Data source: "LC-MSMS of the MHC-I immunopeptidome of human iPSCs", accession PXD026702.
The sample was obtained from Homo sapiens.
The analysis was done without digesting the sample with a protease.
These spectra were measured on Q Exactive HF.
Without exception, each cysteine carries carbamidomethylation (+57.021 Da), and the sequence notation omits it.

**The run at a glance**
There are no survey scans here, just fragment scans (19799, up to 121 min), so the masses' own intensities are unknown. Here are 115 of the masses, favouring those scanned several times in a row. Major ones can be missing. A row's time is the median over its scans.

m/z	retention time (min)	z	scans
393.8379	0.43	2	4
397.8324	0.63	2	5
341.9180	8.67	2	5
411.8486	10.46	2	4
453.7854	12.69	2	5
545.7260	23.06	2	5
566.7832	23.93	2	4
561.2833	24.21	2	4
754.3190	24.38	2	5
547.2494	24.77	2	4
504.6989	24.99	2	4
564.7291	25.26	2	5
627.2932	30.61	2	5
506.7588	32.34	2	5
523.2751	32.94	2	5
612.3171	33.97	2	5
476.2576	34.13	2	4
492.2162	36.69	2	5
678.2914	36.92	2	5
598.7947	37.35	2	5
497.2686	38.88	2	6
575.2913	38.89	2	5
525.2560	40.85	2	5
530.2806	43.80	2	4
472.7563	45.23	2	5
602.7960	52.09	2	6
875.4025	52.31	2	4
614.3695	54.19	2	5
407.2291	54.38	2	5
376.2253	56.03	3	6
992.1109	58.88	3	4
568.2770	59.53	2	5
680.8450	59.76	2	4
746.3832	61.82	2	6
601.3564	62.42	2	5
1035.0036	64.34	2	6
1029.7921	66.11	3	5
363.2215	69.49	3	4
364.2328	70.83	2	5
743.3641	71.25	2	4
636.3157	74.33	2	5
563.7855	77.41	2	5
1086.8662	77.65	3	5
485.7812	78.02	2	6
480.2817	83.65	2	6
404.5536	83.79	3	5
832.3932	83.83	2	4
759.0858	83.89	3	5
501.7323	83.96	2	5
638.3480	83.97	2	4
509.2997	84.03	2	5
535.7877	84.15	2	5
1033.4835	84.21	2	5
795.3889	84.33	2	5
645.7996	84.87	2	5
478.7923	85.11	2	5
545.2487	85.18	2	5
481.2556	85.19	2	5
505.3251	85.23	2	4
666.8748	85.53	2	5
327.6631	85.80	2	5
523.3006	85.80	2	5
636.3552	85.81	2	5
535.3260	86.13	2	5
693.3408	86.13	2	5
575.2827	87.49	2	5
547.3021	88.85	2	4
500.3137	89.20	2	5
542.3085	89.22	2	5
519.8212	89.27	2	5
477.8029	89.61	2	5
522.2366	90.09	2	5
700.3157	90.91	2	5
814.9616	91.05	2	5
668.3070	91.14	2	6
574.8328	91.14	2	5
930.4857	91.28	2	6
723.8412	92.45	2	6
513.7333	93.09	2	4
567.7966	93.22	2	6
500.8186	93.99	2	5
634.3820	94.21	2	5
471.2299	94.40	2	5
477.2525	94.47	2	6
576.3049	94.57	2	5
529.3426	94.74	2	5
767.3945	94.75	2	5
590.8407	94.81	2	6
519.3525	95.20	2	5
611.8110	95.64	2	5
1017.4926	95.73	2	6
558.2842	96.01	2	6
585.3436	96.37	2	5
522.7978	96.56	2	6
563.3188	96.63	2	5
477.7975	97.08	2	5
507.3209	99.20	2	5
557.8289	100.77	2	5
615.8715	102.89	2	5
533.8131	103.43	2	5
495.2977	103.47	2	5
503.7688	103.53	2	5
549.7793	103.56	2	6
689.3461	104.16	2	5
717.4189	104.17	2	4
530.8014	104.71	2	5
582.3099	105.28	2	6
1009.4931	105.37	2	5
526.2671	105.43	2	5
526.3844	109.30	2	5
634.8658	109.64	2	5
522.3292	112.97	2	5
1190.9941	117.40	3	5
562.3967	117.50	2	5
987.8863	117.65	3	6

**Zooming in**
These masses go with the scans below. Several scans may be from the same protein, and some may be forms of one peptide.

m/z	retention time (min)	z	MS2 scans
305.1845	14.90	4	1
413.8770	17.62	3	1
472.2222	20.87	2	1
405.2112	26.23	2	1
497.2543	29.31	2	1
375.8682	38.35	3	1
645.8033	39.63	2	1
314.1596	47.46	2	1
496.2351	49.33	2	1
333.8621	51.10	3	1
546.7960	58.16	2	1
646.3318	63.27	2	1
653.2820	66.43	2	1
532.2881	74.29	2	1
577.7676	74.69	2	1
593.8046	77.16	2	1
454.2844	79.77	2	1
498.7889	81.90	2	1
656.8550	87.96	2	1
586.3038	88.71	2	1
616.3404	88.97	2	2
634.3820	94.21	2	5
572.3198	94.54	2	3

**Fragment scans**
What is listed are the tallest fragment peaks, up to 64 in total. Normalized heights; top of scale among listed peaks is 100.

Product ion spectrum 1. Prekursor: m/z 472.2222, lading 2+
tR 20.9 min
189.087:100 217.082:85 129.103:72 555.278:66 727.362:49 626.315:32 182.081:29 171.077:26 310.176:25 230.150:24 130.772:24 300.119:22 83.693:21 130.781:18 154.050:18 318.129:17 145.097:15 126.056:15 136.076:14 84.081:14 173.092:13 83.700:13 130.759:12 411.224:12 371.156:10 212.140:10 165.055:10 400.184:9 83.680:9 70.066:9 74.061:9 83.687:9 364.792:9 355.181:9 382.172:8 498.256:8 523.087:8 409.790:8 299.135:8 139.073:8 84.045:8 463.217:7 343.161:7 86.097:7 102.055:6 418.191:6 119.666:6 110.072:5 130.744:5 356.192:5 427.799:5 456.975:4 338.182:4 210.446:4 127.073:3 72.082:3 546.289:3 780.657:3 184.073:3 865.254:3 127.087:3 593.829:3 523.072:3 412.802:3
Peptide: SETAGSTKY (99%)
Source protein: Ubiquitin carboxyl-terminal hydrolase 9X (USP9X, Q93008)
Labelled peaks: 74.061 is Imm-T, 84.045 is Imm-E-H2O, 84.081 is Imm-K-NH3, 102.055 is Imm-E, 136.076 is Imm-Y, 145.097 is int(TA-CO), 173.092 is int(TA), 182.081 is y1, 189.087 is a2, 212.140 is int(TK-H2O), 217.082 is b2, 230.150 is int(TK), 300.119 is b3-H2O, 310.176 is y2, 318.129 is b3, 355.181 is y7-H2O++, 371.156 is b4-H2O, 411.224 is y3, 463.217 is precursor-H2O++, 498.256 is y4, 555.278 is y5, 626.315 is y6, 727.362 is y7

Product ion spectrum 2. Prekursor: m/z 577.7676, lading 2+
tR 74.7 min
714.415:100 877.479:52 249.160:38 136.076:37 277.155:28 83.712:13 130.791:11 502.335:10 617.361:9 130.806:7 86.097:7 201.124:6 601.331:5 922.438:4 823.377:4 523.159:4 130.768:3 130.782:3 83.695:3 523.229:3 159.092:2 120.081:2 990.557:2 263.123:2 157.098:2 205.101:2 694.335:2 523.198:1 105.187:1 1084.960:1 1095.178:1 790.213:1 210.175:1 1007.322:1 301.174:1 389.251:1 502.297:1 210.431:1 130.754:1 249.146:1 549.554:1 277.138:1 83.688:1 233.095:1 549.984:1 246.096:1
Peptide: TMVEAFDRW (90%)
Source protein: General transcription factor 3C polypeptide 1 (GTF3C1, Q12789)
Labelled peaks: 120.081 is Imm-F, 159.092 is Imm-W, 205.101 is y1, 233.095 is b2, 694.335 is y5, 823.377 is y6, 922.438 is y7
Further peaks fit a co-eluting peptide: YLYPDITRL [z=2] - 277.155 is b2, 389.251 is y3, 502.335 is y4, 617.361 is y5, 714.415 is y6, 877.479 is y7

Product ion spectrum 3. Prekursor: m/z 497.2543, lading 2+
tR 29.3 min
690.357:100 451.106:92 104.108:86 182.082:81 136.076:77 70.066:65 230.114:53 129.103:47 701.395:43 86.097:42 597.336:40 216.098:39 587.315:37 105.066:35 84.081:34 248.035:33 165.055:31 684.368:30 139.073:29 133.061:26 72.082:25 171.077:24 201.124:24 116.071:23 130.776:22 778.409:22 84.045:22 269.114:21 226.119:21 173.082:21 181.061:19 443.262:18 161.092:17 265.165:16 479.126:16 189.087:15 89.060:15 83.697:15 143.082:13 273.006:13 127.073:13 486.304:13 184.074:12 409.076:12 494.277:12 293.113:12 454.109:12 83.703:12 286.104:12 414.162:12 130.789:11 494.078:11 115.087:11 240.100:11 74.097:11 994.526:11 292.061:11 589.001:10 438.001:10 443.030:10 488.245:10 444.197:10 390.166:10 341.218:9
Peptide: SQKVSGPQY (99%)
Source protein: Target of rapamycin complex 2 subunit MAPKAP1 (MAPKAP1, Q9BPZ7)
Labelled peaks: 70.066 is Imm-P, 72.082 is Imm-V, 84.045 is Imm-Q-NH3, 84.081 is Imm-K-NH3, 136.076 is Imm-Y, 182.082 is y1, 216.098 is b2, 293.113 is y2-NH3, 390.166 is y3-NH3, 443.262 is b4, 488.245 is precursor-H2O++, 587.315 is b6, 684.368 is b7, 778.409 is y7

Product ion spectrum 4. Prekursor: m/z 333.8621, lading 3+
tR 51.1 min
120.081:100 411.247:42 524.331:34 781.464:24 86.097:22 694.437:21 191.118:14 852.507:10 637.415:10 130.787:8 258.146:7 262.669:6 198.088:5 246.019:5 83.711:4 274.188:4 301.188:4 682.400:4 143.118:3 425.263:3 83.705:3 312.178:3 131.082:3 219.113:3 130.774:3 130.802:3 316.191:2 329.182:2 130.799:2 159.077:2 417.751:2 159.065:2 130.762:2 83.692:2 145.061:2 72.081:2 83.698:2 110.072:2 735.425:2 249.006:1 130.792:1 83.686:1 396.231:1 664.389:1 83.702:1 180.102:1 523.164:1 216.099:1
Peptide: FASGLIHRV (99%)
Source protein: Dolichyl-diphosphooligosaccharide--protein glycosyltransferase subunit KCP2 (KRTCAP2, Q8N6L1)
Labelled peaks: 72.081 is Imm-V, 86.097 is Imm-L/I, 110.072 is Imm-H, 120.081 is Imm-F, 131.082 is int(AS-CO), 145.061 is int(SG), 159.077 is int(AS), 191.118 is a2, 198.088 is int(ASG-H2O), 216.099 is int(ASG), 219.113 is b2, 258.146 is int(SGL), 262.669 is y4++, 274.188 is y2, 329.182 is int(ASGL), 411.247 is y3, 417.751 is y8-H2O++, 524.331 is y4, 637.415 is y5, 694.437 is y6, 781.464 is y7, 852.507 is y8

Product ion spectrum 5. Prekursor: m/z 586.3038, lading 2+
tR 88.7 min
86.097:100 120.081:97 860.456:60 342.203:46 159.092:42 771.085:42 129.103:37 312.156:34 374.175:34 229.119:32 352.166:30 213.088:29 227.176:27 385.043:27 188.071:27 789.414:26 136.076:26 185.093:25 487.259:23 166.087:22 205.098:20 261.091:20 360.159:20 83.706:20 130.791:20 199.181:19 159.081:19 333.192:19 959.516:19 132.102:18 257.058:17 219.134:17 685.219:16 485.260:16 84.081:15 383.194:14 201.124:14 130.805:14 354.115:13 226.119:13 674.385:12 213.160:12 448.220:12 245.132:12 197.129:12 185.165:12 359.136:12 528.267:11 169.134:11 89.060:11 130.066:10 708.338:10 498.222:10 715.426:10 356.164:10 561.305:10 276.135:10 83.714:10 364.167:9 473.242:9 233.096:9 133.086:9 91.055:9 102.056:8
Peptide: DPVADLLDKW (99%)
Source protein: Carboxy-terminal domain RNA polymerase II polypeptide A small phosphatase 1 (CTDSP1, Q9GZU7)
Labelled peaks: 84.081 is Imm-K-NH3, 86.097 is Imm-L/I, 159.092 is Imm-W, 185.093 is a2, 205.098 is y1, 213.088 is b2, 312.156 is b3, 333.192 is y2, 342.203 is int(DLL), 383.194 is b4, 448.220 is y3, 498.222 is b5, 561.305 is y4, 674.385 is y5, 789.414 is y6, 860.456 is y7, 959.516 is y8

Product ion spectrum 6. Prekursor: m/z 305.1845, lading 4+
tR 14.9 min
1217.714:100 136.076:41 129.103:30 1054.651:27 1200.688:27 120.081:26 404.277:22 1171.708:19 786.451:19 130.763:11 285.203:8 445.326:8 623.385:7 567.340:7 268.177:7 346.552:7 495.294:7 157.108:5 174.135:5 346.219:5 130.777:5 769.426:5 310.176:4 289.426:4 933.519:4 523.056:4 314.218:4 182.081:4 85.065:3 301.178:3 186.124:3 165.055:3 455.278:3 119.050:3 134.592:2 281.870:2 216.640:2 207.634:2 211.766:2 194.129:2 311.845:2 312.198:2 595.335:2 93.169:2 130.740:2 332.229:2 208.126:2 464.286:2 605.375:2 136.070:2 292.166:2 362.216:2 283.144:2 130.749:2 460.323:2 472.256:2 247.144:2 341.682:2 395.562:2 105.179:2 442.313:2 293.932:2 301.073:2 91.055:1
Peptide: RKFYKGKKY (99%)
Source protein: Large ribosomal subunit protein uL29 (RPL35, P42766)
Labelled peaks: 120.081 is Imm-F, 134.592 is b2-NH3++, 136.076 is Imm-Y, 182.081 is y1, 207.634 is b3-H2O++, 208.126 is b3-NH3++, 216.640 is b3++, 268.177 is b2-NH3, 285.203 is b2, 292.166 is y2-H2O, 310.176 is y2, 311.845 is y7+++, 312.198 is y5++, 314.218 is int(KGK), 346.219 is b8+++, 362.216 is b5++, 404.277 is a3, 442.313 is int(KGKK), 495.294 is y4, 567.340 is a4, 595.335 is b4, 623.385 is y5, 769.426 is y6-NH3, 786.451 is y6, 933.519 is y7, 1217.714 is precursor

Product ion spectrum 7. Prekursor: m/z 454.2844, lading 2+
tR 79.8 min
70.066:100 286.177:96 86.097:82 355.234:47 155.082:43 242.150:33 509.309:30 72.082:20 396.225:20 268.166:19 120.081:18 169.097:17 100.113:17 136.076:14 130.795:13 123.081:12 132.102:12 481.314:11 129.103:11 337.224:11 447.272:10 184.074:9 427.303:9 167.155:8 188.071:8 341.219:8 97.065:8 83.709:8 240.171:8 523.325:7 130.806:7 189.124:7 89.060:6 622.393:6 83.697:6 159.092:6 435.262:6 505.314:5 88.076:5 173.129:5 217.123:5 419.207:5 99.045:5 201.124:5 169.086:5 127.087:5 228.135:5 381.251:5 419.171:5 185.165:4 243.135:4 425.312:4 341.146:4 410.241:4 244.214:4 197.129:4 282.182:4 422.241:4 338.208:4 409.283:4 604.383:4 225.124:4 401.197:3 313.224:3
Peptide: QLIPAVPGI (99%)
Source protein: Nuclear pore complex protein Nup160 (NUP160, Q12769)
Labelled peaks: 70.066 is Imm-P, 72.082 is Imm-V, 86.097 is Imm-L/I, 127.087 is int(PG-CO), 132.102 is y1, 155.082 is int(PG), 169.097 is int(PA), 189.124 is y2, 197.129 is int(VP), 225.124 is b2-NH3, 242.150 is b2, 268.166 is y3-H2O, 282.182 is int(IPA), 286.177 is y3, 337.224 is b3-H2O, 338.208 is b3-NH3, 355.234 is b3, 381.251 is int(IPAV), 422.241 is int(PAVPG), 435.262 is b4-NH3, 505.314 is b5-H2O, 523.325 is b5, 604.383 is b6-H2O, 622.393 is b6

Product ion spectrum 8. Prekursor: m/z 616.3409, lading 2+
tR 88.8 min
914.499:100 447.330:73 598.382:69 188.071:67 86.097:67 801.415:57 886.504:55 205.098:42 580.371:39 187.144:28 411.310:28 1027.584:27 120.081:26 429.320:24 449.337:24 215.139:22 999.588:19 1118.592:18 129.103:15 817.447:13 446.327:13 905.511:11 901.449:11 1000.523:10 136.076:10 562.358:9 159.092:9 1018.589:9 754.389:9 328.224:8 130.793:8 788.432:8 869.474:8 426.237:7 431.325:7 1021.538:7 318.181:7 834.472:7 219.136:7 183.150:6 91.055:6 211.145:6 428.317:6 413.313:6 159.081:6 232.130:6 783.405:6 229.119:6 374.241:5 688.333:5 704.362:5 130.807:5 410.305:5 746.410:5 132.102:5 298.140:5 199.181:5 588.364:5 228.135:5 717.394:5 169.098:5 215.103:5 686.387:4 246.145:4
Peptide: IPAEKFDLIW (99%)
Source protein: ATP synthase mitochondrial F1 complex assembly factor 1 (ATPAF1, Q5TC12)
Labelled peaks: 86.097 is Imm-L/I, 120.081 is Imm-F, 159.092 is Imm-W, 183.150 is a2, 205.098 is y1, 211.145 is b2, 298.140 is int(PAE), 318.181 is y2, 426.237 is int(PAEK), 686.387 is b6, 688.333 is int(PAEKFD), 783.405 is b7-H2O, 801.415 is b7, 886.504 is a8, 914.499 is b8, 999.588 is a9, 1021.538 is y8, 1027.584 is b9, 1118.592 is y9
Further peaks fit a co-eluting peptide: TLLAAEFLKQV [z=2] - 215.139 is b2, 246.145 is y2, 328.224 is b3, 374.241 is y3, 746.410 is b7, 834.472 is y7, 905.511 is y8, 1018.589 is y9

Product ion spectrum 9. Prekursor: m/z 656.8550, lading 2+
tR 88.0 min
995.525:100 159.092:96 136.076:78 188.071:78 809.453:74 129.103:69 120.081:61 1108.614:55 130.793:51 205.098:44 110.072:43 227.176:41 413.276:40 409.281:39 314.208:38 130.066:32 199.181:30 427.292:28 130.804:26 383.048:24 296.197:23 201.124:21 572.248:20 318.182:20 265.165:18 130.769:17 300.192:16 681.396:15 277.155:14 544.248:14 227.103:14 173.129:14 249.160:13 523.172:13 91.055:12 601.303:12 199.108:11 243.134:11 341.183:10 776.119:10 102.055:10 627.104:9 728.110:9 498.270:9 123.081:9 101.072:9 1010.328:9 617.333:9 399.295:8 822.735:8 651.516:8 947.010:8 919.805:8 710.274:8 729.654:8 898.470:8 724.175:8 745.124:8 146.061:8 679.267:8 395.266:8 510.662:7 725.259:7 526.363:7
Peptide: KPIQDVQWLW (90%)
Source protein: WD repeat-containing protein 11 (WDR11, Q9BZH6)
Labelled peaks: 101.072 is Imm-Q, 159.092 is Imm-W, 205.098 is y1, 318.182 is y2, 498.270 is b8++, 681.396 is b6, 809.453 is b7, 995.525 is b8, 1108.614 is b9

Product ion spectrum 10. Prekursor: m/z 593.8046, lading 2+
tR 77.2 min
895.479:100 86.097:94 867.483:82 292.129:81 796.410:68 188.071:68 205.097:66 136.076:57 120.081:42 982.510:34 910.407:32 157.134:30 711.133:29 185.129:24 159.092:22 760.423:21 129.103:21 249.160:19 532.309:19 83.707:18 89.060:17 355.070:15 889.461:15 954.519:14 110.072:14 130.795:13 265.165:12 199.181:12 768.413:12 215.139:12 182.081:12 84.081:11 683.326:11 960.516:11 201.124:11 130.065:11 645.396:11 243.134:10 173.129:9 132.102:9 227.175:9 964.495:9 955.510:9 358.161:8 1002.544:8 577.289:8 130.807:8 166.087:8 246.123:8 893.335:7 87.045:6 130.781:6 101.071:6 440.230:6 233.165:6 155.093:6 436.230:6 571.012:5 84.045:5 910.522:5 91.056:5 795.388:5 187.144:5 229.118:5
Peptide: RPWEGGLVSW (90%)
Source protein: ERI1 exoribonuclease 3 (ERI3, O43414)
Labelled peaks: 84.045 is Imm-E-H2O, 86.097 is Imm-L/I, 159.092 is Imm-W, 205.097 is y1, 292.129 is y2, 683.326 is b6, 768.413 is a7, 796.410 is b7, 867.483 is a8, 895.479 is b8, 954.519 is a9, 964.495 is b9-H2O, 982.510 is b9

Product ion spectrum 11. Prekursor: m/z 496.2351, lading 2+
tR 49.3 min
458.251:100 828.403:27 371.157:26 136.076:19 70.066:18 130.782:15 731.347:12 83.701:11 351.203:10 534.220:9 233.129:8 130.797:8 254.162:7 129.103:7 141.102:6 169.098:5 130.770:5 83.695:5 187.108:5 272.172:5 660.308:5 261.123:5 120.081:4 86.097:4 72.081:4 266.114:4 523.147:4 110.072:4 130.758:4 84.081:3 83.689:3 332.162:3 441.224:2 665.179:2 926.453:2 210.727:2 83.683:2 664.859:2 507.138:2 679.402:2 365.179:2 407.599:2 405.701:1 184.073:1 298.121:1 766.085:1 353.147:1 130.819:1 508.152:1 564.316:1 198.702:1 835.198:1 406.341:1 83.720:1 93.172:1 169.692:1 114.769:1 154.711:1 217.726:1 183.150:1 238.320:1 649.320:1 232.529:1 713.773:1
Peptide: YPASDPRW (99%)
Source protein: Nuclear pore complex protein Nup133 (NUP133, Q8WUM0)
Labelled peaks: 70.066 is Imm-P, 136.076 is Imm-Y, 141.102 is int(PA-CO), 169.098 is int(PA), 233.129 is a2, 254.162 is int(PR), 261.123 is b2, 332.162 is b3, 371.157 is int(PASD), 405.701 is y7-H2O++, 441.224 is y3-NH3, 458.251 is y3, 534.220 is b5, 660.308 is y5, 731.347 is y6, 828.403 is y7

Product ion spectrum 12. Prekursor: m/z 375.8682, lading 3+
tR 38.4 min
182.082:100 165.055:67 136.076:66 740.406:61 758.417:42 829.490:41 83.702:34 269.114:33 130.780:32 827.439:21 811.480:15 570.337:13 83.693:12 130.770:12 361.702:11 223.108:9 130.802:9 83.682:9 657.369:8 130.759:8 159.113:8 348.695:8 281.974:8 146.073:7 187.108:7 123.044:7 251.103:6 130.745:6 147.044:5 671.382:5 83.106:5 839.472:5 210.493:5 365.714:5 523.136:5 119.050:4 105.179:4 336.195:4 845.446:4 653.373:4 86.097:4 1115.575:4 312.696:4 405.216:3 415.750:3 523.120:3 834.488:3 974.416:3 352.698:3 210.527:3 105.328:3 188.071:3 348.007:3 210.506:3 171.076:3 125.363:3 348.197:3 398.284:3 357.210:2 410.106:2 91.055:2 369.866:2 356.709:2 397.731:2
Peptide: RKIGDTSVSY (99%)
Source protein: Lamin-B1 (LMNB1, P20700)
Labelled peaks: 86.097 is Imm-L/I, 136.076 is Imm-Y, 159.113 is int(SV-CO), 182.082 is y1, 187.108 is int(SV), 251.103 is y2-H2O, 269.114 is y2, 336.195 is b6++, 369.866 is precursor-H2O+++, 398.284 is b3, 570.337 is b5, 653.373 is b6-H2O, 671.382 is b6, 740.406 is b7-H2O, 758.417 is b7, 839.472 is b8-H2O

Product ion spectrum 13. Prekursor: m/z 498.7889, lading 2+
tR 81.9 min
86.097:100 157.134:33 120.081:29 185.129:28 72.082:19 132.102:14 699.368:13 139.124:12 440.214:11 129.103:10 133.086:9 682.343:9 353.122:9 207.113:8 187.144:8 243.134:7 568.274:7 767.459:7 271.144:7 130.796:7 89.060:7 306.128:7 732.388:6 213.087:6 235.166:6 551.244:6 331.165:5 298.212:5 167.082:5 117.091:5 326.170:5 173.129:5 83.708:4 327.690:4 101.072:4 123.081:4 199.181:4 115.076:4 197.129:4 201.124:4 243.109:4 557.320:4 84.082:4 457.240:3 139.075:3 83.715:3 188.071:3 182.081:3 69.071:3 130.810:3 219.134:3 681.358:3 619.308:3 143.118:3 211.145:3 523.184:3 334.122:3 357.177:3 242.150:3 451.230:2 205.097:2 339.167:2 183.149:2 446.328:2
Peptide: not identified

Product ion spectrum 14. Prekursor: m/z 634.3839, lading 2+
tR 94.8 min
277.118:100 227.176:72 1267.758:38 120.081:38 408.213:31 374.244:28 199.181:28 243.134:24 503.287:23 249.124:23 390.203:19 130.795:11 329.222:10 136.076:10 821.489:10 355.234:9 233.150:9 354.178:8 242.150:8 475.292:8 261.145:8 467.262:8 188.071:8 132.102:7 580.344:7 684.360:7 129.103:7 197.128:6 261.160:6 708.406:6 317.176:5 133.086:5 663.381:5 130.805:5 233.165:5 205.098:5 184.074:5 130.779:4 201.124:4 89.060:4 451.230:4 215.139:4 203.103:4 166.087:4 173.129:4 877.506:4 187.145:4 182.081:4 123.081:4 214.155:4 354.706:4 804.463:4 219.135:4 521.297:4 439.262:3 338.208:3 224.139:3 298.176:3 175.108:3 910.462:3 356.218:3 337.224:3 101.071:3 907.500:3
Peptide: QLIPQQLLTTL (90%)
Source protein: Prostate tumor-overexpressed gene 1 protein (PTOV1, Q86YD1) (or a close relative)
Labelled peaks: 101.071 is a1, 132.102 is y1, 214.155 is a2, 215.139 is y2-H2O, 224.139 is b2-H2O, 233.150 is y2, 242.150 is b2, 337.224 is b3-H2O, 338.208 is b3-NH3, 355.234 is b3, 580.344 is b5, 708.406 is b6, 804.463 is b7-NH3, 821.489 is b7, 1267.758 is precursor

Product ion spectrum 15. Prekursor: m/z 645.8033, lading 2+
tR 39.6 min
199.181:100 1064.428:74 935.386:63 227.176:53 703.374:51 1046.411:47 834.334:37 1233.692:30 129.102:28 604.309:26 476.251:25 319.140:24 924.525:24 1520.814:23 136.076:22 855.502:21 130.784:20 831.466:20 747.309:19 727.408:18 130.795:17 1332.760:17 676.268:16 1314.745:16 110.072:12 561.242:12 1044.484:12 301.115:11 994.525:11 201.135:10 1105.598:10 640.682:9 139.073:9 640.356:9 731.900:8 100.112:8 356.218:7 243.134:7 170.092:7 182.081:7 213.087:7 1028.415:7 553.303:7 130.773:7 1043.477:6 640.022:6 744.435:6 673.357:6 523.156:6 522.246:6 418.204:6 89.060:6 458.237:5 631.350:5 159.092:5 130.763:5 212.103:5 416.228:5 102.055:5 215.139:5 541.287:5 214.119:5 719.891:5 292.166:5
Peptide: LLETSADNQHY (99%)
Source protein: WD repeat-containing protein 11 (WDR11, Q9BZH6)
Labelled peaks: 102.055 is Imm-E, 110.072 is Imm-H, 136.076 is Imm-Y, 182.081 is y1, 199.181 is a2, 215.139 is int(LE-CO), 227.176 is b2, 243.134 is int(LE), 301.115 is int(ADN), 319.140 is y2, 356.218 is b3, 561.242 is y4, 676.268 is y5, 747.309 is y6, 834.334 is y7, 935.386 is y8, 1046.411 is y9-H2O, 1064.428 is y9

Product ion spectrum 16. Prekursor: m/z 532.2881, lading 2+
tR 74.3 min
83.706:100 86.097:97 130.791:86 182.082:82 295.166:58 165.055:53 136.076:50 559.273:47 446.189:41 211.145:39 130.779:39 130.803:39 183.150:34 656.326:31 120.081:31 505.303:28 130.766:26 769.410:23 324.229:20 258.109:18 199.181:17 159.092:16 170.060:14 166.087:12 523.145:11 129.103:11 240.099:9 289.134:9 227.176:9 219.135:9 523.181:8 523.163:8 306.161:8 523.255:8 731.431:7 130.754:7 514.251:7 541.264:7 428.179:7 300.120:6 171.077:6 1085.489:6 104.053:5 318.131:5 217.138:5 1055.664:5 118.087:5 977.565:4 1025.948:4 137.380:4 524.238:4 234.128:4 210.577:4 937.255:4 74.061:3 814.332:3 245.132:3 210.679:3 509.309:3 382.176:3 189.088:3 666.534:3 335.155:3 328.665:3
Peptide: STEQIPILY (99%)
Source protein: Glutamine--fructose-6-phosphate aminotransferase [isomerizing] 2 (GFPT2, O94808)
Labelled peaks: 74.061 is Imm-T, 86.097 is Imm-L/I, 136.076 is Imm-Y, 171.077 is b2-H2O, 182.082 is y1, 183.150 is int(IP-CO), 189.088 is b2, 199.181 is int(IL-CO), 211.145 is int(IP), 227.176 is int(IL), 240.099 is int(EQ-H2O), 258.109 is int(EQ), 295.166 is y2, 300.120 is b3-H2O, 318.131 is b3, 324.229 is int(IPI), 428.179 is b4-H2O, 446.189 is b4, 505.303 is y4, 541.264 is b5-H2O, 559.273 is b5, 656.326 is b6, 769.410 is b7

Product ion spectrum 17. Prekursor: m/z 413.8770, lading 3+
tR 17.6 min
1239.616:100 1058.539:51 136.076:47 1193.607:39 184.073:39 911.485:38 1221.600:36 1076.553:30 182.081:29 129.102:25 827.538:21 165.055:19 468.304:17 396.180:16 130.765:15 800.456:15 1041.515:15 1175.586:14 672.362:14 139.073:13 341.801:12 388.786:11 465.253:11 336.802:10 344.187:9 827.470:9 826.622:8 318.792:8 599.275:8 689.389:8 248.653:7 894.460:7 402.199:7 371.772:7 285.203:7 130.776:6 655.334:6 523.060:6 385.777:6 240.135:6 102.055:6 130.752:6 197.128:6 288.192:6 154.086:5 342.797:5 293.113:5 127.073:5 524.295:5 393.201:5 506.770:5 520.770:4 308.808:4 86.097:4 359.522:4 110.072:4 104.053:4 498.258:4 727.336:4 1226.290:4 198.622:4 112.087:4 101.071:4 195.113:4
Peptide: RKQMQKEEY (98%)
Source protein: Zinc finger RNA-binding protein (ZFR, Q96KR1)
Labelled peaks: 101.071 is Imm-Q, 102.055 is Imm-E, 104.053 is Imm-M, 112.087 is Imm-R-NH3, 136.076 is Imm-Y, 182.081 is y1, 198.622 is b3-NH3++, 285.203 is b2, 293.113 is y2-H2O, 465.253 is b7++, 520.770 is b8-H2O++, 655.334 is b5-NH3, 672.362 is b5, 800.456 is b6, 911.485 is b7-H2O, 1041.515 is b8-NH3, 1058.539 is b8, 1239.616 is precursor

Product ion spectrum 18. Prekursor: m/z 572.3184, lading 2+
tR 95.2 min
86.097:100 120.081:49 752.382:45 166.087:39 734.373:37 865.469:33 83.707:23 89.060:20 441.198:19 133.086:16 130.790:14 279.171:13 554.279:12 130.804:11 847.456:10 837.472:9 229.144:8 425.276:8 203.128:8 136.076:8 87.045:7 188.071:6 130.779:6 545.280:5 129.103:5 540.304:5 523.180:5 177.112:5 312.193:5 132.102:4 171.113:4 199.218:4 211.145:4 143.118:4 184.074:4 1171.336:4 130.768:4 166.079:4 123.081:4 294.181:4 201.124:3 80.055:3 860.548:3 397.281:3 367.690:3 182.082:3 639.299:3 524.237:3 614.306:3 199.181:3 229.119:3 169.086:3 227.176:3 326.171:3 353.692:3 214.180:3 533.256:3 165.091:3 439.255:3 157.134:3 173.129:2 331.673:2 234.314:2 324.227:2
Peptide: IPLDDPTLLF (99%)
Source protein: Alanine--tRNA ligase, cytoplasmic (AARS1, P49588)
Labelled peaks: 86.097 is Imm-L/I, 120.081 is Imm-F, 166.087 is y1, 199.181 is int(LL-CO), 201.124 is int(LD-CO), 211.145 is b2, 227.176 is int(LL), 229.119 is int(LD), 279.171 is y2, 294.181 is int(PTL-H2O), 312.193 is int(PTL), 324.227 is b3, 326.171 is int(PLD), 425.276 is int(PTLL), 439.255 is b4, 441.198 is int(PLDD), 554.279 is b5, 639.299 is int(PLDDPT), 734.373 is b7-H2O, 752.382 is b7, 837.472 is a8, 847.456 is b8-H2O, 865.469 is b8

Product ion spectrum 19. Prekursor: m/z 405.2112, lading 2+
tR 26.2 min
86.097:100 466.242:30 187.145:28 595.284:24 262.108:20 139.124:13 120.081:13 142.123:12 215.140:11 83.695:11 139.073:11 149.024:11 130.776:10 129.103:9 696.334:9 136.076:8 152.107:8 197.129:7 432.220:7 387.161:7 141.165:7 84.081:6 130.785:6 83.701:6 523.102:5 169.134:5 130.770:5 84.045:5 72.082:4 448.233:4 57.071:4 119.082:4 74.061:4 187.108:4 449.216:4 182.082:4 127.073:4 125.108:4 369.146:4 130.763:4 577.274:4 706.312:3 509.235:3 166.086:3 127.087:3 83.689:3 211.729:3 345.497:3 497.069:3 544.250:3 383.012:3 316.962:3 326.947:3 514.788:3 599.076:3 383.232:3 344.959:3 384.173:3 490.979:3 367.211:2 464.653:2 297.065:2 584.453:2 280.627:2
Peptide: no confident match

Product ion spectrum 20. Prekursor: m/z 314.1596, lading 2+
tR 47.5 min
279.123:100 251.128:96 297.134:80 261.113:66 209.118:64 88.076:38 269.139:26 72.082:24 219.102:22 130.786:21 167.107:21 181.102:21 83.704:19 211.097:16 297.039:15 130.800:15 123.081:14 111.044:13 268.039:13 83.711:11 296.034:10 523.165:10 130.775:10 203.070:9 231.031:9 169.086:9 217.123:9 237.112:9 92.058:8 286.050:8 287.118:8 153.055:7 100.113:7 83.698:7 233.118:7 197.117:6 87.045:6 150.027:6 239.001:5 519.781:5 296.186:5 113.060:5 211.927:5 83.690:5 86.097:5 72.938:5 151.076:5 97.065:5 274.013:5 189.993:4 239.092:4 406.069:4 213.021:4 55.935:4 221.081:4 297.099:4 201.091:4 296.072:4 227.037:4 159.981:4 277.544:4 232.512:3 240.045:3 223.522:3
Peptide: not identified

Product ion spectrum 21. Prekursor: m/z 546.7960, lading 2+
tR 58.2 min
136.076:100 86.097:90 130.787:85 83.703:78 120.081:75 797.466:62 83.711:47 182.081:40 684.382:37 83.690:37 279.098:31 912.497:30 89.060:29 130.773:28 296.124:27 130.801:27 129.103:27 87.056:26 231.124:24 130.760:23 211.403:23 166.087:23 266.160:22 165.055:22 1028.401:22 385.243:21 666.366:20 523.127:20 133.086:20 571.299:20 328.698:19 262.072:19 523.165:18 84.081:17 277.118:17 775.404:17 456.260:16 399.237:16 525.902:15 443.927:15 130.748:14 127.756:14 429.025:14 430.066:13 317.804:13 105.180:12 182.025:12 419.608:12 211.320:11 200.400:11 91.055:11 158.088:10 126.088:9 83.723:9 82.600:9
Peptide: KHFGTILNY (98%)
Source protein: BTB/POZ domain-containing adapter for CUL3-mediated RhoA degradation protein 2 (TNFAIP1, Q13829) (or a close relative)
Labelled peaks: 84.081 is Imm-K-NH3, 86.097 is Imm-L/I, 87.056 is Imm-N, 120.081 is Imm-F, 136.076 is Imm-Y, 182.081 is y1, 266.160 is b2, 279.098 is y2-NH3, 296.124 is y2, 385.243 is int(GTIL), 399.237 is b7++, 456.260 is b8++, 571.299 is b5, 666.366 is b6-H2O, 684.382 is b6, 797.466 is b7

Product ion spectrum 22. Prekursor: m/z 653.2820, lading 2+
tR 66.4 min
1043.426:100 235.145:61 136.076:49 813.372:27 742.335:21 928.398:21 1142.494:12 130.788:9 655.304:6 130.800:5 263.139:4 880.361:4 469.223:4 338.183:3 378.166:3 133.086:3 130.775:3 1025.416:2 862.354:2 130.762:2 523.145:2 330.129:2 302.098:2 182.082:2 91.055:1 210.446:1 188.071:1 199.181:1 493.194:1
Peptide: YVDDASWMRY (99%)
Source protein: General transcription factor 3C polypeptide 1 (GTF3C1, Q12789)
Labelled peaks: 136.076 is Imm-Y, 182.082 is y1, 235.145 is a2, 263.139 is b2, 302.098 is int(DDA), 330.129 is int(VDD), 338.183 is y2, 378.166 is b3, 469.223 is y3, 493.194 is b4, 655.304 is y4, 742.335 is y5, 813.372 is y6, 928.398 is y7, 1025.416 is y8-H2O, 1043.426 is y8, 1142.494 is y9

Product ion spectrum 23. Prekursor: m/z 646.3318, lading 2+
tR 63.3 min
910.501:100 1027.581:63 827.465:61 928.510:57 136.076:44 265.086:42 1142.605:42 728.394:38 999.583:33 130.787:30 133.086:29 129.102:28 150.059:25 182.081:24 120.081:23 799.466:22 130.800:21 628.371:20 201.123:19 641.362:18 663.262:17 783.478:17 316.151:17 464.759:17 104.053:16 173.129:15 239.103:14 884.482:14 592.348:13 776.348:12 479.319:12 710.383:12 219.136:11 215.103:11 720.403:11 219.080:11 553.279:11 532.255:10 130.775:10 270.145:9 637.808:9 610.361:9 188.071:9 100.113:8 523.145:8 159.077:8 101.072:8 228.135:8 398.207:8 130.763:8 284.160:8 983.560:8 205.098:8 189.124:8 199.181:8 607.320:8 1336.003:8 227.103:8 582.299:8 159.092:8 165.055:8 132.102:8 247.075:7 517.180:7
Peptide: RLIEESVTVDM (99%)
Source protein: Nuclear pore complex protein Nup160 (NUP160, Q12769)
Labelled peaks: 104.053 is Imm-M, 150.059 is y1, 173.129 is int(VT-CO), 201.123 is int(VT), 215.103 is int(VD), 247.075 is y2-H2O, 265.086 is y2, 316.151 is int(ESV), 464.759 is b8++, 641.362 is b5, 710.383 is b6-H2O, 728.394 is b6, 799.466 is a7, 827.465 is b7, 910.501 is b8-H2O, 928.510 is b8, 999.583 is a9, 1027.581 is b9, 1142.605 is b10

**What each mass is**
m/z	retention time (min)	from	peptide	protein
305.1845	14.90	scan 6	RKFYKGKKY	RPL35
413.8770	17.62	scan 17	RKQMQKEEY	ZFR
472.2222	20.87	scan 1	SETAGSTKY	USP9X
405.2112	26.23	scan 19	not assigned	-
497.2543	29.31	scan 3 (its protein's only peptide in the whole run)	SQKVSGPQY	MAPKAP1 (rests on one peptide)
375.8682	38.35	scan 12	RKIGDTSVSY	LMNB1
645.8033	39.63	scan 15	LLETSADNQHY	WDR11
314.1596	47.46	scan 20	not assigned	-
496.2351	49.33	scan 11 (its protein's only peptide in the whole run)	YPASDPRW	NUP133 (rests on one peptide)
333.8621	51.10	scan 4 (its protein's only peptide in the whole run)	FASGLIHRV	KRTCAP2 (rests on one peptide)
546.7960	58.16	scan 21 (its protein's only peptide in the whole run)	KHFGTILNY	TNFAIP1 (or a close relative) (rests on one peptide)
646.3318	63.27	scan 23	RLIEESVTVDM	NUP160
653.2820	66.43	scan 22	YVDDASWMRY	GTF3C1
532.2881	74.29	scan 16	STEQIPILY	GFPT2
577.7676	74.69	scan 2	TMVEAFDRW	GTF3C1
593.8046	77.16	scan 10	RPWEGGLVSW	ERI3
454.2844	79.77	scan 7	QLIPAVPGI	NUP160
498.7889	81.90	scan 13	not assigned	-
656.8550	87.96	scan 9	KPIQDVQWLW	WDR11
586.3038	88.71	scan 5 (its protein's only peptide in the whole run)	DPVADLLDKW	CTDSP1 (rests on one peptide)
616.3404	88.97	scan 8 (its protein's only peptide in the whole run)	IPAEKFDLIW	ATPAF1 (rests on one peptide)
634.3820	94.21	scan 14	QLIPQQLLTTL	PTOV1 (or a close relative)
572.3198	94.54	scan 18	IPLDDPTLLF	AARS1

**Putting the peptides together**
- Scans 2 and 22: 2 peptides of General transcription factor 3C polypeptide 1 (GTF3C1, Q12789). These scans cover residues 137-145 and 879-888 of its 2109 residues.
- Scans 7 and 23: 2 peptides of Nuclear pore complex protein Nup160 (NUP160, Q12769). These scans cover residues 202-210 and 611-621 of its 1436 residues.
- Scans 9 and 15: 2 peptides of WD repeat-containing protein 11 (WDR11, Q9BZH6). These scans cover residues 114-123 and 1017-1027 of its 1224 residues.